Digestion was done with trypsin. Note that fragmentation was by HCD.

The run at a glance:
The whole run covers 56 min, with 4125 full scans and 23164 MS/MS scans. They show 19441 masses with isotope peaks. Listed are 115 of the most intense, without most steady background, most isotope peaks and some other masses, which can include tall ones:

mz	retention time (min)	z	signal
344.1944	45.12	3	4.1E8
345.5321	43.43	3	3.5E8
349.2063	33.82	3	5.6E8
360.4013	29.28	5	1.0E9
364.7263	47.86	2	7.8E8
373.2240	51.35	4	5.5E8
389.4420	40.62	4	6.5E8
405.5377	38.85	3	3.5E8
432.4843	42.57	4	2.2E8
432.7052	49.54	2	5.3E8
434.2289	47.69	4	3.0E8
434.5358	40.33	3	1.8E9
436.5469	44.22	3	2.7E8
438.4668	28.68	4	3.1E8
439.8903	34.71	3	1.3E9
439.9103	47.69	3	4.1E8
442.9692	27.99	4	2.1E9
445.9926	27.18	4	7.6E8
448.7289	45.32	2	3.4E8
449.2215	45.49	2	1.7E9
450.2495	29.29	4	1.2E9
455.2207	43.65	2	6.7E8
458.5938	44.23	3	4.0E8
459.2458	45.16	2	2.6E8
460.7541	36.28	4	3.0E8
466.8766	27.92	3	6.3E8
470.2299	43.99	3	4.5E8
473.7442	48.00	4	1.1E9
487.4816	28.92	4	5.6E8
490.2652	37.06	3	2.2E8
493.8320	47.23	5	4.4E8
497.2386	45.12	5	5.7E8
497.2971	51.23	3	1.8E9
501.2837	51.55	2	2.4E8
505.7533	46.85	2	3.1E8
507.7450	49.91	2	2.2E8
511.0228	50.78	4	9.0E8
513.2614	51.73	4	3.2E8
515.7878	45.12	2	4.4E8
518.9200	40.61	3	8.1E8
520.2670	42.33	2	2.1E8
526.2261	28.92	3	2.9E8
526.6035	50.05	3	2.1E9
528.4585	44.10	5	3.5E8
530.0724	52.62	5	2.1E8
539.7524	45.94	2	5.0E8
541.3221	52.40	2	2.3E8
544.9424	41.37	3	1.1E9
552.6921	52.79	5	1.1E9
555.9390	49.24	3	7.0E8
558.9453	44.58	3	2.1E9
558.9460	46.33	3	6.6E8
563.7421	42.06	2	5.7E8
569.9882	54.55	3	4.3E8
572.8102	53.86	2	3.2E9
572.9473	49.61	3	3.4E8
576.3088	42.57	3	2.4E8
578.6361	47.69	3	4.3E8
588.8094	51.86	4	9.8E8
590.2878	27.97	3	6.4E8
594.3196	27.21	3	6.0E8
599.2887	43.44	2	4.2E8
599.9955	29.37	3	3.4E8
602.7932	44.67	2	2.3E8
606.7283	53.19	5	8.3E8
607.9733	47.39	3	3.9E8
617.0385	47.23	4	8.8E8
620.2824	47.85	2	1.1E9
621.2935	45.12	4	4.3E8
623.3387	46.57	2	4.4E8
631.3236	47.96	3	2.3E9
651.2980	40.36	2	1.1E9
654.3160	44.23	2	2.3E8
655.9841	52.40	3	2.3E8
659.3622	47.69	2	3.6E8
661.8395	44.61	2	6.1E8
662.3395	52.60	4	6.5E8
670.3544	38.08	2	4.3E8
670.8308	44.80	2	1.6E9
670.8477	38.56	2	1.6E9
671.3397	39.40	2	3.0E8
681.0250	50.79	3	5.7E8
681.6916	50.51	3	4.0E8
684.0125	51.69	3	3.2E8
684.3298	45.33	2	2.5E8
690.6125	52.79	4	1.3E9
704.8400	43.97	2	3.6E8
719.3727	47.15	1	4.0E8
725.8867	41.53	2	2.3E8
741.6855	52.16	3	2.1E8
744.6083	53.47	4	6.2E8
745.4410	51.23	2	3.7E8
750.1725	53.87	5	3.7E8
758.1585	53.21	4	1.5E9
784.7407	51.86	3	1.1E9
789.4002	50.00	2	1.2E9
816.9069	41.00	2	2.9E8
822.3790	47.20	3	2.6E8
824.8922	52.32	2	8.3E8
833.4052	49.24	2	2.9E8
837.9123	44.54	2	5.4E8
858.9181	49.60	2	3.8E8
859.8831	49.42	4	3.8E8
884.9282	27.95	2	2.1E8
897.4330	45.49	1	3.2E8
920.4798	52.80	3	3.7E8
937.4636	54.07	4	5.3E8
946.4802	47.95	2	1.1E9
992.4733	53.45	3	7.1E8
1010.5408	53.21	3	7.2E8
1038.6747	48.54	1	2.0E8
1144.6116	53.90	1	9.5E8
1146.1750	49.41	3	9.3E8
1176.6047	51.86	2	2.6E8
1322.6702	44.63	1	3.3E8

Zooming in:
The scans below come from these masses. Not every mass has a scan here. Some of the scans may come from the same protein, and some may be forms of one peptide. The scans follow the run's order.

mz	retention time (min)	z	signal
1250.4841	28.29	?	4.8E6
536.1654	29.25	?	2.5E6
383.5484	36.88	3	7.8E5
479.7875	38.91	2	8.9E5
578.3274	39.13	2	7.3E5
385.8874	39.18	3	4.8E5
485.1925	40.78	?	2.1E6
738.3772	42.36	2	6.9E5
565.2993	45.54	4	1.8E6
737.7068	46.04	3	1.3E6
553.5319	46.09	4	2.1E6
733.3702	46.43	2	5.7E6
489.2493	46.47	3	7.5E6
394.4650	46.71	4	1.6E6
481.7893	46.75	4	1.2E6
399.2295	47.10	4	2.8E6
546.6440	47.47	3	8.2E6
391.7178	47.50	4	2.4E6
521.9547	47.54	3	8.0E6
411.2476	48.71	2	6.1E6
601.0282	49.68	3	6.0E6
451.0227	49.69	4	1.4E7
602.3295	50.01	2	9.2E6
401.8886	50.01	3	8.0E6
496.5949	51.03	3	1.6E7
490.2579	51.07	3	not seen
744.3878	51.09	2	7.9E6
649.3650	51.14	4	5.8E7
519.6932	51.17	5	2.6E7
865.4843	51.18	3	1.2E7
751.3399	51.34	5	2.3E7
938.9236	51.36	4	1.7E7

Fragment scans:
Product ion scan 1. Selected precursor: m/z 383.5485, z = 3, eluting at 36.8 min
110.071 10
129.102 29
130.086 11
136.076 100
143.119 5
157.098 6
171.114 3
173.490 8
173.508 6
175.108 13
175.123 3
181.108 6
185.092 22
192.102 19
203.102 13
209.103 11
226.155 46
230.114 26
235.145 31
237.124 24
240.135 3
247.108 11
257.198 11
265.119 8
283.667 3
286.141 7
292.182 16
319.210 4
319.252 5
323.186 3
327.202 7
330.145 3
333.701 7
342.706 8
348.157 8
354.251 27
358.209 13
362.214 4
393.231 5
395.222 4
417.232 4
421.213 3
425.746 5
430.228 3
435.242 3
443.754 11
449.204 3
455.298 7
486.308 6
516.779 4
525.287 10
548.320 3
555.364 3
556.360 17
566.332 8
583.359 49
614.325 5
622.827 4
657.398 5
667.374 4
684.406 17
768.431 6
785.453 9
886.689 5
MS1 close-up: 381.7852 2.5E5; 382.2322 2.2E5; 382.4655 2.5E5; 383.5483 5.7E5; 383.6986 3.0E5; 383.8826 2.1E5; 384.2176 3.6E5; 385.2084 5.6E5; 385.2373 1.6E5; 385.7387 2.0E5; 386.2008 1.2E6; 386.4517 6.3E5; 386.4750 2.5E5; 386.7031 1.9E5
Peaks accounted for: [(230.114, "y2+ +PN"), (358.209, "y3+ +K"), (486.308, "y4+ +K"), (583.359, "y5+ +P"), (292.182, "y5++"), (684.406, "y6+ +T"), (342.706, "y6++"), (785.453, "y7+ +T"), (393.231, "y7++"), (443.754, "y8++ +T"), (525.287, "y9++ +Y"), (566.332, "y5-NH3+"), (283.667, "y5-NH3++"), (667.374, "y6-NH3+"), (333.701, "y6-H2O++"), (768.431, "y7-NH3+"), (435.242, "y8-NH3++"), (235.145, "a2+"), (175.108, "internal-TT-CO"), (185.092, "internal-TT-H2O"), (203.102, "internal-TT"), (226.155, "internal-PK"), (237.124, "internal-YT-CO"), (247.108, "internal-YT-H2O"), (257.198, "internal-KK"), (265.119, "internal-YT"), (327.202, "internal-TPK"), (354.251, "internal-PKK"), (455.298, "internal-TPKK"), (136.076, "imm(Y)")]
Putative IDs:
* VYTTTPKKPN: 0.99

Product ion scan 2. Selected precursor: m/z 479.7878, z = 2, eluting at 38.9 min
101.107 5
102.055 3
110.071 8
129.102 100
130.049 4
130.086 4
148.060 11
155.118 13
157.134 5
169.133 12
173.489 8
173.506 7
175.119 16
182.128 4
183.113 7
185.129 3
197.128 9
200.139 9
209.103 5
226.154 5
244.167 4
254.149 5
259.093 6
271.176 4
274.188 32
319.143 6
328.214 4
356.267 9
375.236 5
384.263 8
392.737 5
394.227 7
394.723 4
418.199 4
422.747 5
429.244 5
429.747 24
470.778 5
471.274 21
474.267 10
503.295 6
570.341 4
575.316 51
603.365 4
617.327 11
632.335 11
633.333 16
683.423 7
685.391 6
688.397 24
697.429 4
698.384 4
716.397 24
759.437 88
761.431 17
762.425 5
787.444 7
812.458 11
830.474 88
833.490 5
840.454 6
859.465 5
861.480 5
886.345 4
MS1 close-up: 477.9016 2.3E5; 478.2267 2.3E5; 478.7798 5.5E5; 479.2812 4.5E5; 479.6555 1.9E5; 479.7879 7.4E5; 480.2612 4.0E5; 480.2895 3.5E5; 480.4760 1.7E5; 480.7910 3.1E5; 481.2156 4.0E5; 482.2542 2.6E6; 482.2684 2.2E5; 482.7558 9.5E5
Peaks accounted for: [(175.119, "y1+ +R"), (274.188, "y2+ +V"), (474.267, "y4+ +AE"), (575.316, "y5+ +T"), (688.397, "y6+ +I"), (759.437, "y7+ +A"), (830.474, "y8+ +A"), (200.139, "b2+ +KA"), (271.176, "b3+ +A"), (384.263, "b4+ +I"), (685.391, "b7+ +TAE"), (812.458, "y8-H2O+"), (182.128, "b2-H2O+"), (183.113, "b2-NH3+"), (254.149, "b3-NH3+"), (101.107, "a1+"), (356.267, "a4+"), (470.778, "prec-H2O++"), (471.274, "prec-NH3++"), (157.134, "internal-AI-CO"), (185.129, "internal-AI"), (102.055, "imm(E)")]
Putative IDs:
* KAAITAEVR: 0.98

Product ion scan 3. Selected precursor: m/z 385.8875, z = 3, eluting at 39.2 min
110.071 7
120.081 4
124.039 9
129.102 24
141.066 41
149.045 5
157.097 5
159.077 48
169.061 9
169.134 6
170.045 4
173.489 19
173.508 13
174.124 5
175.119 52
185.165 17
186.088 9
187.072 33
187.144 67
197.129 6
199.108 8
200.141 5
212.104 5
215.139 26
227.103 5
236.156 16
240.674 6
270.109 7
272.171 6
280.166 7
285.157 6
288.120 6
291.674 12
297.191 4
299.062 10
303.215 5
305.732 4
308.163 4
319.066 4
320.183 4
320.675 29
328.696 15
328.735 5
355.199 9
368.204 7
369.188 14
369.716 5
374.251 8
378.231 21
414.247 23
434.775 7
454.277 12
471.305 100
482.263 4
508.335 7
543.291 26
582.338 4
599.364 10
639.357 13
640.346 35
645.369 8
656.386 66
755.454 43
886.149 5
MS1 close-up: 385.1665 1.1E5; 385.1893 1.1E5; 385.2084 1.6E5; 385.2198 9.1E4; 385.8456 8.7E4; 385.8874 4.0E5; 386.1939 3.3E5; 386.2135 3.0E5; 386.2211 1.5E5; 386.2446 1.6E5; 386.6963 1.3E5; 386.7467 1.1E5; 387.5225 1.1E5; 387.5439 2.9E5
Peaks accounted for: [(175.119, "y1+ +R"), (303.215, "y2+ +K"), (374.251, "y3+ +A"), (471.305, "y4+ +P"), (236.156, "y4++"), (599.364, "y5+ +Q"), (656.386, "y6+ +G"), (328.696, "y6++"), (755.454, "y7+ +V"), (378.231, "y7++"), (434.775, "y8++ +L"), (187.072, "b2+ +GE"), (288.120, "b3+ +T"), (454.277, "y4-NH3+"), (582.338, "y5-NH3+"), (291.674, "y5-NH3++"), (639.357, "y6-NH3+"), (320.183, "y6-NH3++"), (369.716, "y7-NH3++"), (169.061, "b2-H2O+"), (270.109, "b3-H2O+"), (482.263, "b5-H2O+"), (159.077, "a2+"), (129.102, "internal-VG-CO"), (157.097, "internal-VG"), (186.088, "internal-GQ"), (187.144, "internal-TL-CO"), (197.129, "internal-TL-H2O"), (200.141, "internal-AK"), (215.139, "internal-TL"), (285.157, "internal-VGQ"), (297.191, "internal-PAK")]
Putative IDs:
* GETLVGQPAKR: 0.99

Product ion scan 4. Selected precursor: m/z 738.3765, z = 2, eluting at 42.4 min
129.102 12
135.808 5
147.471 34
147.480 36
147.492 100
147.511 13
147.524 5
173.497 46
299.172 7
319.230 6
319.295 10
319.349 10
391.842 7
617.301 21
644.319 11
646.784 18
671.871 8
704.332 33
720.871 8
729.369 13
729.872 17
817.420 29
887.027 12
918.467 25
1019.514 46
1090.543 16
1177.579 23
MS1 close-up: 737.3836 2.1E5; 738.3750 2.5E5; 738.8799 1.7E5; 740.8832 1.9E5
Peaks accounted for: [(617.301, "y6+"), (704.332, "y7+ +S"), (817.420, "y8+ +L"), (918.467, "y9+ +T"), (1019.514, "y10+ +T"), (1090.543, "y11+ +A"), (1177.579, "y12+ +S"), (299.172, "b3+ +LGQ"), (644.319, "y13-H2O++"), (729.369, "prec-H2O++"), (729.872, "prec-NH3++")]
Putative IDs:
* LGQSATTLSGGEAQR: 0.99

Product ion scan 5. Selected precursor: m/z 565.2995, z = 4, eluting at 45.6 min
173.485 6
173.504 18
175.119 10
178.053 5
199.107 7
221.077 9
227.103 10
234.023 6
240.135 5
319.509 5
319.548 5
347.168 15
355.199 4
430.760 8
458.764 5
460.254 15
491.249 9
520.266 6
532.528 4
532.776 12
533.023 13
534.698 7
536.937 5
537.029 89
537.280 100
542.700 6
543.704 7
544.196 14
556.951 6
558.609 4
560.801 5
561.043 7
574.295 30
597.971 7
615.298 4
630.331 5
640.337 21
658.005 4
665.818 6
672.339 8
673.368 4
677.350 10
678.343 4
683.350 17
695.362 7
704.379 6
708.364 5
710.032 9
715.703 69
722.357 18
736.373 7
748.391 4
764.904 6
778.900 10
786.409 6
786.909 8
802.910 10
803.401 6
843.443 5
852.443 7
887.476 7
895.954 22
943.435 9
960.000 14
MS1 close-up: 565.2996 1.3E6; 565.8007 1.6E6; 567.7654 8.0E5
Peaks accounted for: [(175.119, "y1+ +R"), (347.168, "y3+ +GD"), (460.254, "y4+ +L"), (574.295, "y5+ +N"), (458.764, "y8++ +TLK"), (695.362, "y12++"), (802.910, "y14++ +SQ"), (852.443, "y15++ +V"), (895.954, "y16++ +S"), (960.000, "y17++ +K"), (640.337, "y17+++"), (683.350, "y18+++ +E"), (715.703, "y19+++ +P"), (537.029, "y19++++"), (722.357, "b13++"), (778.900, "b14++ +L"), (560.801, "prec-H2O++++"), (561.043, "prec-NH3++++"), (355.199, "internal-PEK"), (537.280, "y19++++ iso1")]
Putative IDs:
* IPEKSVSQSDRDTLKNLGDR: 0.99

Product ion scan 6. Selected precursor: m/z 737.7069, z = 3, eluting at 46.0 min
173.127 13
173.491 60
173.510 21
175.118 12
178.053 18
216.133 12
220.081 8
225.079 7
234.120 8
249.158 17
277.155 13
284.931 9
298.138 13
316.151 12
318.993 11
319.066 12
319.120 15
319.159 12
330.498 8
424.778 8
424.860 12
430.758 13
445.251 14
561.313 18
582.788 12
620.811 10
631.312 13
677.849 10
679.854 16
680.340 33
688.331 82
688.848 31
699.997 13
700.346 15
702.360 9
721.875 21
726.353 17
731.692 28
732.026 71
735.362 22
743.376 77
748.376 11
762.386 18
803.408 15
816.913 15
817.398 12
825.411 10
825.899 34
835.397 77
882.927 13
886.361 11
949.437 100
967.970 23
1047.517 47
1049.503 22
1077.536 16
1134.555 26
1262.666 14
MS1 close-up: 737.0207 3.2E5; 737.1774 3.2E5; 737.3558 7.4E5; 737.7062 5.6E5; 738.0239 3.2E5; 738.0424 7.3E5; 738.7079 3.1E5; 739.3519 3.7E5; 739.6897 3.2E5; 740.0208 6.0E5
Peaks accounted for: [(175.118, "y1+ +R"), (445.251, "y4+ +QAA"), (631.312, "y6+ +GE"), (688.331, "y7+ +G"), (835.397, "y8+ +F"), (949.437, "y9+ +N"), (1077.536, "y10+ +K"), (582.788, "y11++ +S"), (825.899, "y16++"), (967.970, "y18++ +QR"), (1049.503, "y19++ +Y"), (277.155, "b2+ +IY"), (561.313, "b4+ +QR"), (1047.517, "b9+"), (1134.555, "b10+ +S"), (1262.666, "b11+ +K"), (688.848, "b12++ +N"), (762.386, "b13++ +F"), (817.398, "y8-H2O+"), (816.913, "y16-H2O++"), (679.854, "b12-H2O++"), (680.340, "b12-NH3++"), (249.158, "a2+"), (731.692, "prec-H2O+++"), (732.026, "prec-NH3+++"), (216.133, "internal-SK")]
Putative IDs:
* IYQRPFGGQSKNFGGEQAAR: 0.99

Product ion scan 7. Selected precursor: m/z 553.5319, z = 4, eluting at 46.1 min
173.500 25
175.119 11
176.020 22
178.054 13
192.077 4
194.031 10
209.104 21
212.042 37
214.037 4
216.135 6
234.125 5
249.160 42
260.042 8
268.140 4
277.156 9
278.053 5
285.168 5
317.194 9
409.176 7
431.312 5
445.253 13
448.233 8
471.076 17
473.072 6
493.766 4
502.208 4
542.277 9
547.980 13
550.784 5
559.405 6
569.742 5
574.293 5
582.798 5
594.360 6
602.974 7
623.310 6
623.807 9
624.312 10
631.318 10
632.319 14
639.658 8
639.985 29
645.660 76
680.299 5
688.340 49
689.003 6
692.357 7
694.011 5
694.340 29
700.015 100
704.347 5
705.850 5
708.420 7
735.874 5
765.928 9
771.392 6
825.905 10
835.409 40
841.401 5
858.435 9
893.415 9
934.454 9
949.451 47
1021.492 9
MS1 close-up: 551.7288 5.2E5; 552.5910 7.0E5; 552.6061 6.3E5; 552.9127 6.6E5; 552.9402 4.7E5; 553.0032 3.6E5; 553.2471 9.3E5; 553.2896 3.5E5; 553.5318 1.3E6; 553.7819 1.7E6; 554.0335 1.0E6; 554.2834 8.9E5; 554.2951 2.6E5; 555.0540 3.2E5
The same neutral mass as scan 6, in a different charge state and at about the same time. The peaks in common include scan 6's y1+, y4+, y6+, y7+, y8+, y9+, y11++ and y16++.
Peaks accounted for: [(175.119, "y1+ +R"), (317.194, "y3+ +AA"), (445.253, "y4+ +Q"), (574.293, "y5+ +E"), (631.318, "y6+ +G"), (688.340, "y7+ +G"), (835.409, "y8+ +F"), (949.451, "y9+ +N"), (582.798, "y11++ +SK"), (825.905, "y16++"), (602.974, "y17+++ +R"), (645.660, "y18+++ +Q"), (700.015, "y19+++ +Y"), (277.156, "b2+ +IY"), (632.319, "b17+++"), (249.160, "a2+"), (216.135, "internal-SK"), (285.168, "internal-QR"), (448.233, "internal-YQR")]
Putative IDs:
* IYQRPFGGQSKNFGGEQAAR: 0.99

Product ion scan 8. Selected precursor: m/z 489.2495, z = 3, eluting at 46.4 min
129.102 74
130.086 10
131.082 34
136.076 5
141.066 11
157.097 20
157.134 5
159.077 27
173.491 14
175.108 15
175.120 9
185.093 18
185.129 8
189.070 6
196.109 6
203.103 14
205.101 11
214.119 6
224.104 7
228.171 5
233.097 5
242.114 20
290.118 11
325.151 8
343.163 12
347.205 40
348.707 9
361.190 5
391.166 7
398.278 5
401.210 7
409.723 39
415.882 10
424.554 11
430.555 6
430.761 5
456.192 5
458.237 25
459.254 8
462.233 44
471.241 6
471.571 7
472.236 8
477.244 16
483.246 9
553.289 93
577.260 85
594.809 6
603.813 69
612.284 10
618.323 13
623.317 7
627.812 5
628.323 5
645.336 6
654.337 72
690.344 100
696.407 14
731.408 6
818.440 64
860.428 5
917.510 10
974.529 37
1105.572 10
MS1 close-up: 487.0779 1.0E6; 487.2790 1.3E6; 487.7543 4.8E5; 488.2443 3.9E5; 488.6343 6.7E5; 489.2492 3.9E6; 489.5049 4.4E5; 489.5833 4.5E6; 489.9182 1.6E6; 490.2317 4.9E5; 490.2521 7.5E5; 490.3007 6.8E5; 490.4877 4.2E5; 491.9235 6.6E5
Peaks accounted for: [(175.120, "y1+ +R"), (347.205, "y3+ +AT"), (462.233, "y4+ +D"), (577.260, "y5+ +D"), (690.344, "y6+ +L"), (818.440, "y7+ +K"), (409.723, "y7++"), (917.510, "y8+ +V"), (459.254, "y8++"), (974.529, "y9+ +G"), (1105.572, "y10+ +M"), (553.289, "y10++"), (603.813, "y11++ +T"), (654.337, "y12++ +T"), (159.077, "b2+ +GT"), (401.210, "y7-NH3++"), (594.809, "y11-H2O++"), (645.336, "y12-H2O++"), (141.066, "b2-H2O+"), (242.114, "b3-H2O+"), (343.163, "b4-H2O+"), (131.082, "a2+"), (483.246, "prec-H2O+++"), (129.102, "internal-GV-CO"), (157.097, "internal-GV"), (175.108, "internal-TT-CO"), (185.093, "internal-TT-H2O"), (189.070, "internal-MG"), (203.103, "internal-TT"), (205.101, "internal-TM-CO"), (228.171, "internal-VK"), (233.097, "internal-TM"), (290.118, "internal-TMG"), (391.166, "internal-TTMG"), (398.278, "internal-GVKL")]
Putative IDs:
* GTTTMGVKLDDATR: 0.99

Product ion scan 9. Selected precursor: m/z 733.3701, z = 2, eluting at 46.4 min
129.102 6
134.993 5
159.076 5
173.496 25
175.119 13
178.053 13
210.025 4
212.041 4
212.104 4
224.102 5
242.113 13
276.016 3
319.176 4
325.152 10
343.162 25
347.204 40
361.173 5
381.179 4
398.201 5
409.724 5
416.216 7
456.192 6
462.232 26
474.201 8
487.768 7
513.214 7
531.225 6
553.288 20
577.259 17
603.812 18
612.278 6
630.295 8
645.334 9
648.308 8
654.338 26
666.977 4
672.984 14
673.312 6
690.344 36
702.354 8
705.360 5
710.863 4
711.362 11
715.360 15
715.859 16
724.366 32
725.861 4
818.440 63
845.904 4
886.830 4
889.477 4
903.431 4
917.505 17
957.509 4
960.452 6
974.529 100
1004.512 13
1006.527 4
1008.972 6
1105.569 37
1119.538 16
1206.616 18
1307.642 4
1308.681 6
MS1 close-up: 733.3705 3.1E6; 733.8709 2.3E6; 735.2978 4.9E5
The same neutral mass as scan 8, at another charge and at about the same time. Recurring here: that scan's y7+, y7++, y8+, y9+, y10+, y10++, y11++ and y12++.
Peaks accounted for: [(175.119, "y1+ +R"), (347.204, "y3+ +AT"), (462.232, "y4+ +D"), (577.259, "y5+ +D"), (690.344, "y6+ +L"), (818.440, "y7+ +K"), (409.724, "y7++"), (917.505, "y8+ +V"), (974.529, "y9+ +G"), (487.768, "y9++"), (1105.569, "y10+ +M"), (553.288, "y10++"), (1206.616, "y11+ +T"), (603.812, "y11++"), (654.338, "y12++ +T"), (159.076, "b2+ +GT"), (361.173, "b4+ +TT"), (648.308, "b7+ +MGV"), (889.477, "b9+ +KL"), (1004.512, "b10+ +D"), (1119.538, "b11+ +D"), (673.312, "y6-NH3+"), (957.509, "y9-NH3+"), (645.334, "y12-H2O++"), (242.113, "b3-H2O+"), (343.162, "b4-H2O+"), (474.201, "b5-H2O+"), (531.225, "b6-H2O+"), (630.295, "b7-H2O+"), (724.366, "prec-H2O++")]
Putative IDs:
* GTTTMGVKLDDATR: 0.99

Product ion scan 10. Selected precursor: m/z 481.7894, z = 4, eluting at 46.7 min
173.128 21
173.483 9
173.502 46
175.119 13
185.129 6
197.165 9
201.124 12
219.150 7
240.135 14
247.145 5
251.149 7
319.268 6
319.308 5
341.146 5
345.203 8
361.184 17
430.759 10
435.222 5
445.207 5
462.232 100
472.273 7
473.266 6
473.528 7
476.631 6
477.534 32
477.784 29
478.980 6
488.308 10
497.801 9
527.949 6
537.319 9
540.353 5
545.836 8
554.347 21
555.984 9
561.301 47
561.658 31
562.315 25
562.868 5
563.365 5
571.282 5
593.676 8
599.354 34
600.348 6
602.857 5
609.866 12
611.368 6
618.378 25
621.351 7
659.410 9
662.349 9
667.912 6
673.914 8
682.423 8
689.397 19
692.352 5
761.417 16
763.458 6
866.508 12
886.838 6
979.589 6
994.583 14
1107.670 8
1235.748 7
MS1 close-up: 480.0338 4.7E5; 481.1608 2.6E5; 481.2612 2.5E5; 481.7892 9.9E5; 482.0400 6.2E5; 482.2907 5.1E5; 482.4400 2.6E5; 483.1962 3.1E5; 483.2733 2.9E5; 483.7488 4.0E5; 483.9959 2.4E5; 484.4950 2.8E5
Peaks accounted for: [(175.119, "y1+ +R"), (361.184, "y3+ +GE"), (462.232, "y4+ +T"), (561.301, "y5+ +V"), (689.397, "y6+ +K"), (345.203, "y6++"), (561.658, "y14+++"), (599.354, "y15+++ +I"), (497.801, "b8++"), (554.347, "b9++ +L"), (1235.748, "b10+ +Q"), (618.378, "b10++"), (682.423, "b11++ +K"), (488.308, "b12+++ +V"), (445.207, "y4-NH3+"), (545.836, "b9-NH3++"), (609.866, "b10-NH3++"), (673.914, "b11-NH3++"), (866.508, "b15-H2O++"), (477.534, "prec-NH3++++"), (173.128, "internal-VT-CO"), (201.124, "internal-VT"), (477.784, "prec-NH3++++ iso1")]
Putative IDs:
* KIKLRPEELQKVTGER: 0.98

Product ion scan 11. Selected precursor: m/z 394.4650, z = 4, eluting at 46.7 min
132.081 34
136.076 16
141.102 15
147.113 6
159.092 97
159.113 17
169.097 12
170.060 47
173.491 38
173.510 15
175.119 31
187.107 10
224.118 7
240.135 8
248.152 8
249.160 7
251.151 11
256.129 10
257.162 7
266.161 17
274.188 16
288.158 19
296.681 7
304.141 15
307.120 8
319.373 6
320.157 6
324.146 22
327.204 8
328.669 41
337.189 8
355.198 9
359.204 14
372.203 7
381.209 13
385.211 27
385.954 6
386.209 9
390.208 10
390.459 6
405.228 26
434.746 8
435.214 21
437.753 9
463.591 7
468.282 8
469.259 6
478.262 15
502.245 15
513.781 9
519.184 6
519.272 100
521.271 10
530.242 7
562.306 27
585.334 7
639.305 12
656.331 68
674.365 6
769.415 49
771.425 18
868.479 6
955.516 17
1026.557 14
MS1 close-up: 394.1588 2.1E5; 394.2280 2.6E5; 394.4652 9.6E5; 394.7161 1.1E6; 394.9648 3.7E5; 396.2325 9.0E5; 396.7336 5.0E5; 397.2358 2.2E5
Peaks accounted for: [(175.119, "y1+ +R"), (274.188, "y2+ +V"), (405.228, "y3+ +M"), (519.272, "y4+ +N"), (656.331, "y5+ +H"), (328.669, "y5++"), (769.415, "y6+ +L"), (385.211, "y6++"), (868.479, "y7+ +V"), (434.746, "y7++"), (955.516, "y8+ +S"), (478.262, "y8++"), (1026.557, "y9+ +A"), (513.781, "y9++"), (562.306, "y10++ +P"), (463.591, "y12+++ +HK"), (324.146, "b2+ +WH"), (257.162, "y2-NH3+"), (502.245, "y4-NH3+"), (639.305, "y5-NH3+"), (320.157, "y5-NH3++"), (469.259, "y8-H2O++"), (435.214, "b3-NH3+"), (390.208, "prec-NH3++++"), (141.102, "internal-PA-CO"), (159.113, "internal-SV-CO"), (169.097, "internal-PA"), (187.107, "internal-SV"), (251.151, "internal-LH"), (256.129, "internal-PAS"), (266.161, "internal-HK"), (355.198, "internal-PASV"), (468.282, "internal-PASVL"), (159.092, "imm(W)"), (390.459, "prec-NH3++++ iso1")]
Putative IDs:
* WHKPASVLHNMVR: 0.99

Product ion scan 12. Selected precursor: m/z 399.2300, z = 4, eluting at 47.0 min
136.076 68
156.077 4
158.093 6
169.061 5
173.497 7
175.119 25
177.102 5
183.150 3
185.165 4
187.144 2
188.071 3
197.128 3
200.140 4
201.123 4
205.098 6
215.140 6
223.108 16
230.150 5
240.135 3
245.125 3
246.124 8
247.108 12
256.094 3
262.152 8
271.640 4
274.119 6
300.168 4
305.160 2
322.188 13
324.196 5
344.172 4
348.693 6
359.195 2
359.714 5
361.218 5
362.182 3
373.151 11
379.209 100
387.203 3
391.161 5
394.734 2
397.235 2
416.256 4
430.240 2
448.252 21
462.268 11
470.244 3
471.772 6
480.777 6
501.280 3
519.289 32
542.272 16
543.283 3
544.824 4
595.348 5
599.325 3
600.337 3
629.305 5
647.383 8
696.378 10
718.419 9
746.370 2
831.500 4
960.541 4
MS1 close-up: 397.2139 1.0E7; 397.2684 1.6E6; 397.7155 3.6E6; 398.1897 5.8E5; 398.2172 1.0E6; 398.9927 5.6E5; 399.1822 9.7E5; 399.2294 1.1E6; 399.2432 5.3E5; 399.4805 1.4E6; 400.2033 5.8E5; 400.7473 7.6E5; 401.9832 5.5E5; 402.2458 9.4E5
Peaks accounted for: [(175.119, "y1+ +R"), (262.152, "y2+ +S"), (361.218, "y3+ +V"), (448.252, "y4+ +S"), (519.289, "y5+ +A"), (647.383, "y6+ +K"), (324.196, "y6++"), (718.419, "y7+ +A"), (359.714, "y7++"), (831.500, "y8+ +L"), (416.256, "y8++"), (960.541, "y9+ +E"), (480.777, "y9++"), (544.824, "y10++ +K"), (595.348, "y11++ +T"), (397.235, "y11+++"), (158.093, "y1-NH3+"), (245.125, "y2-NH3+"), (430.240, "y4-H2O+"), (501.280, "y5-H2O+"), (471.772, "y9-H2O++"), (274.119, "b2-H2O+"), (387.203, "b3-H2O+"), (746.370, "b6-NH3+"), (187.144, "internal-LT-CO"), (197.128, "internal-LT-H2O"), (200.140, "internal-AK"), (215.140, "internal-LT"), (230.150, "internal-TK"), (359.195, "internal-TKE"), (136.076, "imm(Y)")]
Putative IDs:
* QYLTKELAKASVSR: 0.99

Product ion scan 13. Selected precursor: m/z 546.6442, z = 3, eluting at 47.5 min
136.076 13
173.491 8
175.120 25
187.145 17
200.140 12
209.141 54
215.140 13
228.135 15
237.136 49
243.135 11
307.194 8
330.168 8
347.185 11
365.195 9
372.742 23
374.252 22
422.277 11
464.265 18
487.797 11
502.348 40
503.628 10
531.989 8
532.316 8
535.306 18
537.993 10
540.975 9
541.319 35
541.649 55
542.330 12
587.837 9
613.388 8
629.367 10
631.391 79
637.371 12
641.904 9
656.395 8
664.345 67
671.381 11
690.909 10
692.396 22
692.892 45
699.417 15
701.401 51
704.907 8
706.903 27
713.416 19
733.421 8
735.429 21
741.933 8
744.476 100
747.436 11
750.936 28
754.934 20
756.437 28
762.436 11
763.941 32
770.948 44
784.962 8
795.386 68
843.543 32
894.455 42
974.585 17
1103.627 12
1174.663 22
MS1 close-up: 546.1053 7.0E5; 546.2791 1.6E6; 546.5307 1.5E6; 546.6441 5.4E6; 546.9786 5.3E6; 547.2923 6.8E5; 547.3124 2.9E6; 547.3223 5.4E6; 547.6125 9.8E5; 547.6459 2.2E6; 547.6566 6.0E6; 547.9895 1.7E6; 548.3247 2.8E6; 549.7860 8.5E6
Peaks accounted for: [(175.120, "y1+ +R"), (374.252, "y3+ +AK"), (502.348, "y4+ +K"), (631.391, "y5+ +E"), (744.476, "y6+ +I"), (372.742, "y6++"), (843.543, "y7+ +V"), (422.277, "y7++"), (974.585, "y8+ +M"), (487.797, "y8++"), (1103.627, "y9+ +E"), (1174.663, "y10+ +A"), (587.837, "y10++"), (637.371, "y11++ +V"), (701.401, "y12++ +Q"), (750.936, "y13++ +V"), (237.136, "b2+ +HV"), (365.195, "b3+ +Q"), (464.265, "b4+ +V"), (535.306, "b5+ +A"), (664.345, "b6+ +E"), (795.386, "b7+ +M"), (894.455, "b8+ +V"), (307.194, "y5-H2O++"), (692.396, "y12-H2O++"), (692.892, "y12-NH3++"), (741.933, "y13-H2O++"), (347.185, "b3-H2O+"), (209.141, "a2+"), (540.975, "prec-NH3+++"), (200.140, "internal-KA"), (215.140, "internal-IE-CO"), (228.135, "internal-VQ"), (243.135, "internal-IE")]
Putative IDs:
* HVQVAEMVIEKAKR: 0.99

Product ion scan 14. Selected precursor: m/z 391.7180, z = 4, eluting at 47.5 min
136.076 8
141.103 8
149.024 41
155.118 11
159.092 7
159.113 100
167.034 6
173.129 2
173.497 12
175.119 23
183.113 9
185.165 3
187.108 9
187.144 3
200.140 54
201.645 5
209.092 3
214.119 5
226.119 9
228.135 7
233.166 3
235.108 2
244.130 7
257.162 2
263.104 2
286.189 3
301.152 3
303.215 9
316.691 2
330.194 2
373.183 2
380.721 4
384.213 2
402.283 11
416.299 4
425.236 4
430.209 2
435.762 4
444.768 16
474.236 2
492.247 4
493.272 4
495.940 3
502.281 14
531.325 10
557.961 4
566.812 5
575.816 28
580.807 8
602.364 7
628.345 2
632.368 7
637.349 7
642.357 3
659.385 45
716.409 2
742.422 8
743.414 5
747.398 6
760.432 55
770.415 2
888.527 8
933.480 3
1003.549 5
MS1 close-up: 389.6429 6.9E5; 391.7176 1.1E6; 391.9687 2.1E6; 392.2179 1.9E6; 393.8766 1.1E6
Peaks accounted for: [(175.119, "y1+ +R"), (303.215, "y2+ +K"), (402.283, "y3+ +V"), (201.645, "y3++"), (531.325, "y4+ +E"), (602.364, "y5+ +A"), (659.385, "y6+ +G"), (330.194, "y6++"), (760.432, "y7+ +T"), (380.721, "y7++"), (888.527, "y8+ +K"), (444.768, "y8++"), (1003.549, "y9+ +D"), (502.281, "y9++"), (575.816, "y10++ +F"), (384.213, "y10+++"), (187.108, "b2+ +SV"), (301.152, "b3+ +N"), (286.189, "y2-NH3+"), (257.162, "y4-H2O++"), (642.357, "y6-NH3+"), (742.422, "y7-H2O+"), (435.762, "y8-H2O++"), (493.272, "y9-H2O++"), (566.812, "y10-H2O++"), (159.113, "a2+"), (200.140, "internal-NI-CO"), (214.119, "internal-VN"), (228.135, "internal-NI"), (235.108, "internal-FD-CO"), (244.130, "internal-DK"), (263.104, "internal-FD"), (492.247, "internal-FDKT")]
Putative IDs:
* SVNIFDKTGAEVKR: 0.99

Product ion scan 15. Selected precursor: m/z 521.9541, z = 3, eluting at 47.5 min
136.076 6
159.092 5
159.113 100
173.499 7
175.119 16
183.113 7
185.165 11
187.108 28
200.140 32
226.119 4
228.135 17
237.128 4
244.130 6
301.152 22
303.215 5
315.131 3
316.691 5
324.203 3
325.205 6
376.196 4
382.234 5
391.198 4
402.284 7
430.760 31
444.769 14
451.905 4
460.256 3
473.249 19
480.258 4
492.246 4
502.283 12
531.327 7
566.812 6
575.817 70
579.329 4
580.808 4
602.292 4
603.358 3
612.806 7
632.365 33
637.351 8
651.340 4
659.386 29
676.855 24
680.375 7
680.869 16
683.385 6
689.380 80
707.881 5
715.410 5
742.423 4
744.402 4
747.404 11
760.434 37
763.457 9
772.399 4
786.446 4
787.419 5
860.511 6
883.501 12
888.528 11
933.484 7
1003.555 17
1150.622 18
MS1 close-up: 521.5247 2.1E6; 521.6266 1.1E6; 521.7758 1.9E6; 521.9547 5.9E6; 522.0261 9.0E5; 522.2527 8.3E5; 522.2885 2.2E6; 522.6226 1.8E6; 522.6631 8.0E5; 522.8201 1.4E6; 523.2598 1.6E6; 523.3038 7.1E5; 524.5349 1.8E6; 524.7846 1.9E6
The same neutral mass as scan 14, at another charge and at about the same time. Recurring here: scan 14's y4+, y6+, y7+, y8+, y8++, y9+, y9++ and y10++.
Peaks accounted for: [(175.119, "y1+ +R"), (303.215, "y2+ +K"), (402.284, "y3+ +V"), (531.327, "y4+ +E"), (659.386, "y6+ +GA"), (760.434, "y7+ +T"), (888.528, "y8+ +K"), (444.769, "y8++"), (1003.555, "y9+ +D"), (502.283, "y9++"), (1150.622, "y10+ +F"), (575.817, "y10++"), (632.365, "y11++ +I"), (689.380, "y12++ +N"), (187.108, "b2+ +SV"), (301.152, "b3+ +N"), (742.423, "y7-H2O+"), (566.812, "y10-H2O++"), (680.375, "y12-H2O++"), (680.869, "y12-NH3++"), (159.113, "a2+"), (200.140, "internal-NI-CO"), (228.135, "internal-NI"), (244.130, "internal-DK"), (391.198, "internal-FDK"), (492.246, "internal-FDKT")]
Putative IDs:
* SVNIFDKTGAEVKR: 0.99

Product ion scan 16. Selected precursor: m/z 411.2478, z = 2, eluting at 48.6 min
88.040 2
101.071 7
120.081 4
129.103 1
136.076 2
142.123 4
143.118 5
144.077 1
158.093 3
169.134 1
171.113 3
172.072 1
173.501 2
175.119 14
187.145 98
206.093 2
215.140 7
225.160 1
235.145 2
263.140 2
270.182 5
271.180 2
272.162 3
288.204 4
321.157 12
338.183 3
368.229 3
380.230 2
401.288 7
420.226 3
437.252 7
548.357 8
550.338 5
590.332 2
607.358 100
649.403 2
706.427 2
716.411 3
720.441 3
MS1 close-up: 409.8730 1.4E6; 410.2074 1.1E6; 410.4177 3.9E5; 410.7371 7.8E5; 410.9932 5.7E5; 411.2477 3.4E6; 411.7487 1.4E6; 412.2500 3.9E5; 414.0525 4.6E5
Peaks accounted for: [(175.119, "y1+ +R"), (338.183, "y2+ +Y"), (437.252, "y3+ +V"), (550.338, "y4+ +L"), (607.358, "y5+ +G"), (720.441, "y6+ +I"), (215.140, "b2+ +TI"), (272.162, "b3+ +G"), (158.093, "y1-NH3+"), (321.157, "y2-NH3+"), (420.226, "y3-NH3+"), (590.332, "y5-NH3+"), (187.145, "a2+"), (143.118, "internal-IG-CO"), (171.113, "internal-IG"), (235.145, "internal-VY-CO"), (263.140, "internal-VY"), (270.182, "internal-GLV"), (136.076, "imm(Y)")]
Putative IDs:
* TIGLVYR: 0.99

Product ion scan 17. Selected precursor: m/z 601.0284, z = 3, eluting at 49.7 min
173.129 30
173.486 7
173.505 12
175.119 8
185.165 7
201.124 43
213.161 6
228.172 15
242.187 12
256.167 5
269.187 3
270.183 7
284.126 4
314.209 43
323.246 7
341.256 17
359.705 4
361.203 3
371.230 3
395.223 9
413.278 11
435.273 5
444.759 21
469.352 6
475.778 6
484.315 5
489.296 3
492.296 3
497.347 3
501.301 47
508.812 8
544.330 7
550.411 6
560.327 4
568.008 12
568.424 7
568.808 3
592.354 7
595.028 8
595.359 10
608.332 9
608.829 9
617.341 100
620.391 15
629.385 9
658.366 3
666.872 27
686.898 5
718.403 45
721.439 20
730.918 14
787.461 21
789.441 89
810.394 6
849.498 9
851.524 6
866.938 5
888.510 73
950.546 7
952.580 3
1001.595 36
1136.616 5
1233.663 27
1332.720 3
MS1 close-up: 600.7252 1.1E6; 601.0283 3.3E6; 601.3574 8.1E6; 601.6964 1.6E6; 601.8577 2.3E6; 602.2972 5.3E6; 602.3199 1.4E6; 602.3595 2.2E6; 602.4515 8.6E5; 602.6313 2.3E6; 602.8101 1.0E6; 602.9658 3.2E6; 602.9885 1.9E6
Peaks accounted for: [(175.119, "y1+ +R"), (435.273, "y3+ +LF"), (620.391, "y5+ +GK"), (721.439, "y6+ +T"), (849.498, "y7+ +Q"), (950.546, "y8+ +T"), (475.778, "y8++"), (1136.616, "y10+ +GE"), (568.808, "y10++"), (1233.663, "y11+ +P"), (617.341, "y11++"), (666.872, "y12++ +V"), (730.918, "y13++ +K"), (787.461, "y14++ +L"), (568.008, "y15+++ +K"), (228.172, "b2+ +VK"), (341.256, "b3+ +L"), (469.352, "b4+ +K"), (568.424, "b5+ +V"), (952.580, "b9+"), (608.332, "y11-H2O++"), (608.829, "y11-NH3++"), (323.246, "b3-H2O+"), (550.411, "b5-H2O+"), (595.028, "prec-H2O+++"), (595.359, "prec-NH3+++"), (284.126, "internal-PGE")]
Putative IDs:
* VKLKVPGETQTGKLFR: 0.99

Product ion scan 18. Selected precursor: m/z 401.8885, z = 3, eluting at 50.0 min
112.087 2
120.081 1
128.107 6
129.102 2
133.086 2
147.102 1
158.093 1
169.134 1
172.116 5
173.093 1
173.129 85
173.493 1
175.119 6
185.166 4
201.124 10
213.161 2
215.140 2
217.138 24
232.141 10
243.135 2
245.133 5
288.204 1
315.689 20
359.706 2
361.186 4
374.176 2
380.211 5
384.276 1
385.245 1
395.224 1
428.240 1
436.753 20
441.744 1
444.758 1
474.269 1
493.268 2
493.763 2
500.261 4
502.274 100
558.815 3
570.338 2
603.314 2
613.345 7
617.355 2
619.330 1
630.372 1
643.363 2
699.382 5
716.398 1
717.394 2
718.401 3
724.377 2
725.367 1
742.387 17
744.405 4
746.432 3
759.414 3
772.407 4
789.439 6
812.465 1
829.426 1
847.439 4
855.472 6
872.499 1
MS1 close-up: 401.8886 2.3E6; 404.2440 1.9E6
Peaks accounted for: [(175.119, "y1+ +R"), (232.141, "y2+ +G"), (361.186, "y3+ +E"), (630.372, "y5+ +IR"), (315.689, "y5++"), (759.414, "y6+ +E"), (380.211, "y6++"), (872.499, "y7+ +I"), (436.753, "y7++"), (502.274, "y8++ +M"), (558.815, "y9++ +I"), (201.124, "b2+ +SI"), (158.093, "y1-NH3+"), (500.261, "y4-NH3+"), (613.345, "y5-NH3+"), (742.387, "y6-NH3+"), (855.472, "y7-NH3+"), (428.240, "y7-NH3++"), (493.268, "y8-H2O++"), (493.763, "y8-NH3++"), (173.129, "a2+"), (215.140, "internal-IE-CO"), (217.138, "internal-IM-CO"), (243.135, "internal-IE"), (245.133, "internal-IM"), (374.176, "internal-MIE"), (112.087, "imm(R-NH3)")]
Putative IDs:
* SIMIEIREGR: 0.99

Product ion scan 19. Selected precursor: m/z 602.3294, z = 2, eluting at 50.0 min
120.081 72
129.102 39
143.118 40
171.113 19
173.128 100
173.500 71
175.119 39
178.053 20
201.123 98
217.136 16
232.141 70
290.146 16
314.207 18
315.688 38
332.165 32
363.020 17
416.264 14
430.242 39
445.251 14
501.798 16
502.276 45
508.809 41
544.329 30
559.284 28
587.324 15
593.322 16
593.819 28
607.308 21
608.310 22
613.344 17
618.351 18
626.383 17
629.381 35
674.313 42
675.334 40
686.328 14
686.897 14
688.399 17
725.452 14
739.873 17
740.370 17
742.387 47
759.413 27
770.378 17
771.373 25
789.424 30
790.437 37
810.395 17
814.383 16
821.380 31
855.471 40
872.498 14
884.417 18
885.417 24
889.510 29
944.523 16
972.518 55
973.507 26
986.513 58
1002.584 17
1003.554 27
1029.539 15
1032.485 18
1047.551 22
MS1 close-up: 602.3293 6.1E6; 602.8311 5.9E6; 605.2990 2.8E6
The same neutral mass as scan 18, in a different charge state and at about the same time. Recurring here: scan 18's b2+, y1+, y2+, y5++, y6+, y7+ and y8++.
Peaks accounted for: [(175.119, "y1+ +R"), (232.141, "y2+ +G"), (315.688, "y5++ +IRE"), (759.413, "y6+ +E"), (872.498, "y7+ +I"), (502.276, "y8++ +M"), (201.123, "b2+ +SI"), (332.165, "b3+ +M"), (445.251, "b4+ +I"), (972.518, "b8+"), (1029.539, "b9+ +G"), (613.344, "y5-NH3+"), (742.387, "y6-NH3+"), (855.471, "y7-NH3+"), (986.513, "y8-NH3+"), (173.128, "a2+"), (944.523, "a8+"), (593.322, "prec-H2O++"), (593.819, "prec-NH3++")]
Putative IDs:
* SIMIEIREGR: 0.99

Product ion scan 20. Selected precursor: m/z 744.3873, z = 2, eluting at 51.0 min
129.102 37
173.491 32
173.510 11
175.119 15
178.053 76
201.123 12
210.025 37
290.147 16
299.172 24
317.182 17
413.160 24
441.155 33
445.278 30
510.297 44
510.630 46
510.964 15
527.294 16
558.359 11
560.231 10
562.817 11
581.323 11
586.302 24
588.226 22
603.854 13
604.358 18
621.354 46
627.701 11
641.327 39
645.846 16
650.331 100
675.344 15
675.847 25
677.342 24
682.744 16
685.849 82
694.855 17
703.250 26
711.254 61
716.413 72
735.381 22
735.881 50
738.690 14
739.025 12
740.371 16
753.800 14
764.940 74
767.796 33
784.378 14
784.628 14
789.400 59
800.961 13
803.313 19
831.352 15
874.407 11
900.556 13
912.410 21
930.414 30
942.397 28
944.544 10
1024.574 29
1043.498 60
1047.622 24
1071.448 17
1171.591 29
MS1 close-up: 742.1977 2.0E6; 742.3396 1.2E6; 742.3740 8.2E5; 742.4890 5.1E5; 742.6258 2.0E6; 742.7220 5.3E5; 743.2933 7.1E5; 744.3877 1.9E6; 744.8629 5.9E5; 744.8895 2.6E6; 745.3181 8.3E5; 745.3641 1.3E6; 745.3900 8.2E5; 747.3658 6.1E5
Peaks accounted for: [(317.182, "y3+ +QAV"), (445.278, "y4+ +K"), (558.359, "y5+ +L"), (900.556, "y8+ +DKV"), (1047.622, "y9+ +F"), (621.354, "y11++ +GH"), (441.155, "b4+"), (588.226, "b5+ +F"), (703.250, "b6+ +D"), (831.352, "b7+ +K"), (930.414, "b8+ +V"), (1043.498, "b9+ +L"), (1171.591, "b10+ +K"), (586.302, "b10++"), (650.331, "b11++ +Q"), (685.849, "b12++ +A"), (299.172, "y3-H2O+"), (912.410, "b8-H2O+"), (641.327, "b11-H2O++"), (677.342, "b12-NH3++"), (413.160, "a4+"), (560.231, "a5+"), (735.381, "prec-H2O++"), (735.881, "prec-NH3++")]
Putative IDs:
* MDGHFDKVLKQAV: 0.99

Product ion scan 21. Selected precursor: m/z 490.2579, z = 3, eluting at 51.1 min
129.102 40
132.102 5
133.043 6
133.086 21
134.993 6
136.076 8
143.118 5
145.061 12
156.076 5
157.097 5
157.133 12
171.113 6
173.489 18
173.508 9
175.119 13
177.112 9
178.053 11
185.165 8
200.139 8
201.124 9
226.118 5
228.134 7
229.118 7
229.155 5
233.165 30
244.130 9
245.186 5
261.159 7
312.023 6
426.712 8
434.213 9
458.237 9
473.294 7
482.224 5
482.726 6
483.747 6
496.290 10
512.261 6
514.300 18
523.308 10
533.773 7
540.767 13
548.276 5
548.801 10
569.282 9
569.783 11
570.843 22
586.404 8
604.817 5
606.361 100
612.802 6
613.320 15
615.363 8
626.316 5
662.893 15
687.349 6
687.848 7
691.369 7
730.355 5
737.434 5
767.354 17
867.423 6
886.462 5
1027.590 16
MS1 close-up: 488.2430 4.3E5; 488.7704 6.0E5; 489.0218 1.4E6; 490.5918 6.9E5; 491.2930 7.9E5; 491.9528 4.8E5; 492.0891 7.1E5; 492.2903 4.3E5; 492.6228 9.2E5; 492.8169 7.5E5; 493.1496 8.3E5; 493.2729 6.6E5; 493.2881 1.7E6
Peaks accounted for: [(132.102, "y1+ +L"), (245.186, "y2+ +L"), (496.290, "y4+ +HN"), (737.434, "y7+ +AAV"), (548.801, "y10++ +AC(cam)K"), (613.320, "y11++ +E"), (691.369, "y13++ +GV"), (145.061, "b2+ +SG"), (244.130, "b3+ +V"), (612.802, "b12++"), (604.817, "y11-NH3++"), (226.118, "b3-H2O+"), (133.043, "imm(C(cam))")]
Putative IDs:
* SGVEAC(cam)KAAVHNLL: 0.90

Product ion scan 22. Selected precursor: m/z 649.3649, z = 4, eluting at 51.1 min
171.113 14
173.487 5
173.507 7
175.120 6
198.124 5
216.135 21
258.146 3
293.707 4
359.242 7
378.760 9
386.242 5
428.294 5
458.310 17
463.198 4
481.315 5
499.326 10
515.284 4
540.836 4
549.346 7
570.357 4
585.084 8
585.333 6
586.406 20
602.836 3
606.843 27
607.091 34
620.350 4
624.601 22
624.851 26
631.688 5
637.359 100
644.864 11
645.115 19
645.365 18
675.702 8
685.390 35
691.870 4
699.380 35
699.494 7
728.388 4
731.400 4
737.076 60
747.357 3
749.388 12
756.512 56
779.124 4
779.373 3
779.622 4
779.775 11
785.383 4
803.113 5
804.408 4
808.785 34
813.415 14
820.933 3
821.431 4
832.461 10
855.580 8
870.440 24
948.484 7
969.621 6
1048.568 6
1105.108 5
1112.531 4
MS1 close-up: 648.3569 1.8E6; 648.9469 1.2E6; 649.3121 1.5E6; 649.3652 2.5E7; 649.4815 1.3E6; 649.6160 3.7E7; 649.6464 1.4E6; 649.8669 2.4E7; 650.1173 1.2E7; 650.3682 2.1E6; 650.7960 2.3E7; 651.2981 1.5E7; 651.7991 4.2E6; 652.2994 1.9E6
Peaks accounted for: [(175.120, "y1+ +R"), (359.242, "y3+ +AL"), (458.310, "y4+ +V"), (586.406, "y5+ +K"), (293.707, "y5++"), (699.494, "y6+ +I"), (756.512, "y7+ +G"), (378.760, "y7++"), (855.580, "y8+ +V"), (428.294, "y8++"), (969.621, "y9+ +N"), (549.346, "y10++ +Q"), (637.359, "y17+++"), (675.702, "y18+++ +D"), (1048.568, "y19++ +A"), (699.380, "y19+++"), (1105.108, "y20++ +L"), (737.076, "y20+++"), (779.775, "y21+++ +K"), (585.084, "y21++++"), (808.785, "y22+++ +S"), (606.843, "y22++++"), (832.461, "y23+++ +A"), (624.601, "y23++++"), (171.113, "b2+ +VA"), (258.146, "b3+ +S"), (386.242, "b4+ +K"), (499.326, "b5+ +L"), (570.357, "b6+ +A"), (685.390, "b7+ +D"), (691.870, "b13++"), (749.388, "b14++ +D"), (813.415, "b15++ +Q"), (870.440, "b16++ +N"), (948.484, "b18++ +VG"), (540.836, "y10-NH3++"), (481.315, "b5-H2O+"), (804.408, "b15-H2O++"), (644.864, "prec-H2O++++"), (645.115, "prec-NH3++++"), (198.124, "internal-SK-H2O"), (216.135, "internal-SK"), (585.333, "y21++++ iso1"), (607.091, "y22++++ iso1"), (624.851, "y23++++ iso1"), (645.365, "prec-NH3++++ iso1")]
Putative IDs:
* VASKLADLRGQNEDQNVGIKVALR: 0.99

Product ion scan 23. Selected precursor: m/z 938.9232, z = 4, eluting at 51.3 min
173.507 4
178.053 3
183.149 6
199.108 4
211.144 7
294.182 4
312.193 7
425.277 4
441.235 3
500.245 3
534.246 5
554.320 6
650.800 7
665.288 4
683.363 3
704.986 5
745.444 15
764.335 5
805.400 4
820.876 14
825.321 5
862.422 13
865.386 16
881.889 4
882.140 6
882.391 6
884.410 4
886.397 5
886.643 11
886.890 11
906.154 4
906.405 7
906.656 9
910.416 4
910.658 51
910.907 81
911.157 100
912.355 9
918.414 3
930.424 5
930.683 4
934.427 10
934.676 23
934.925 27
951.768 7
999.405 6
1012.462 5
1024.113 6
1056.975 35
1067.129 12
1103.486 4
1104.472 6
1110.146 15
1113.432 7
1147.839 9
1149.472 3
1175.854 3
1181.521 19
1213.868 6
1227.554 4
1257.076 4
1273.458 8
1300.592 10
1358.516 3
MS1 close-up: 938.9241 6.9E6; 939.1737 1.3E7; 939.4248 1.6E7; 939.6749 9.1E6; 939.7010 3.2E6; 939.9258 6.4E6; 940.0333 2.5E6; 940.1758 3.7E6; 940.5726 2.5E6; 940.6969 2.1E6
Peaks accounted for: [(805.400, "y7+"), (862.422, "y8+ +G"), (500.245, "y9++ +H"), (1300.592, "y12+ +PTC"), (650.800, "y12++"), (865.386, "y16++"), (1056.975, "y20++"), (704.986, "y20+++"), (1257.076, "y25++"), (918.414, "y27+++ +CH"), (1024.113, "y30+++ +CDV"), (1067.129, "y31+++ +E"), (1110.146, "y32+++ +E"), (1147.839, "y33+++ +L"), (1181.521, "y34+++ +T"), (886.397, "y34++++"), (1213.868, "y35+++ +P"), (910.658, "y35++++"), (211.144, "b2+ +IP"), (312.193, "b3+ +T"), (425.277, "b4+ +L"), (554.320, "b5+ +E"), (683.363, "b6+ +E"), (1103.486, "b10+"), (820.876, "b16++"), (1012.462, "b20++"), (884.410, "b26+++"), (294.182, "b3-H2O+"), (183.149, "a2+"), (934.427, "prec-H2O++++"), (934.676, "prec-NH3++++"), (441.235, "internal-PTLE"), (886.643, "y34++++ iso1"), (886.890, "y34++++ iso2"), (910.907, "y35++++ iso1"), (911.157, "y35++++ iso2"), (934.925, "prec-NH3++++ iso1")]
Putative IDs:
* IPTLEECDVCHGSGAKPGTQPQTCPTCHGSGQVQMR: 0.90

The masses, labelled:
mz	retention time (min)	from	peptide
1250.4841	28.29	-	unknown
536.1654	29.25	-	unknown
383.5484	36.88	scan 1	VYTTTPKKPN
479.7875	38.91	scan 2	KAAITAEVR
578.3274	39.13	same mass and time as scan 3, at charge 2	GETLVGQPAKR
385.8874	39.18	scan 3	GETLVGQPAKR
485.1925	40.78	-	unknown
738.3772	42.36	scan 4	LGQSATTLSGGEAQR
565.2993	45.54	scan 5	IPEKSVSQSDRDTLKNLGDR
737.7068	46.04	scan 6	IYQRPFGGQSKNFGGEQAAR
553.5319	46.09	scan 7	IYQRPFGGQSKNFGGEQAAR
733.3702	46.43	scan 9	GTTTMGVKLDDATR
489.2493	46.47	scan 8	GTTTMGVKLDDATR
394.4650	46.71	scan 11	WHKPASVLHNMVR
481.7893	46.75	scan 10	KIKLRPEELQKVTGER
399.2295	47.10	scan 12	QYLTKELAKASVSR
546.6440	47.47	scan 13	HVQVAEMVIEKAKR
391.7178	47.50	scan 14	SVNIFDKTGAEVKR
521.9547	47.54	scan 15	SVNIFDKTGAEVKR
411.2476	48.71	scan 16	TIGLVYR
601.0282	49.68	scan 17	VKLKVPGETQTGKLFR
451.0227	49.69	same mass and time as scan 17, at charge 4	VKLKVPGETQTGKLFR
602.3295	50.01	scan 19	SIMIEIREGR
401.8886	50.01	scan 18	SIMIEIREGR
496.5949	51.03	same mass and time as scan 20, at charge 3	MDGHFDKVLKQAV
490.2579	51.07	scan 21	SGVEAC(cam)KAAVHNLL
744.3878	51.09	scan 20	MDGHFDKVLKQAV
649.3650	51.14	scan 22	VASKLADLRGQNEDQNVGIKVALR
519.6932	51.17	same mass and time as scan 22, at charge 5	VASKLADLRGQNEDQNVGIKVALR
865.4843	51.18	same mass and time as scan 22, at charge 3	VASKLADLRGQNEDQNVGIKVALR
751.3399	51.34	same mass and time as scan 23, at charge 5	IPTLEECDVCHGSGAKPGTQPQTCPTCHGSGQVQMR
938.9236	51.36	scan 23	IPTLEECDVCHGSGAKPGTQPQTCPTCHGSGQVQMR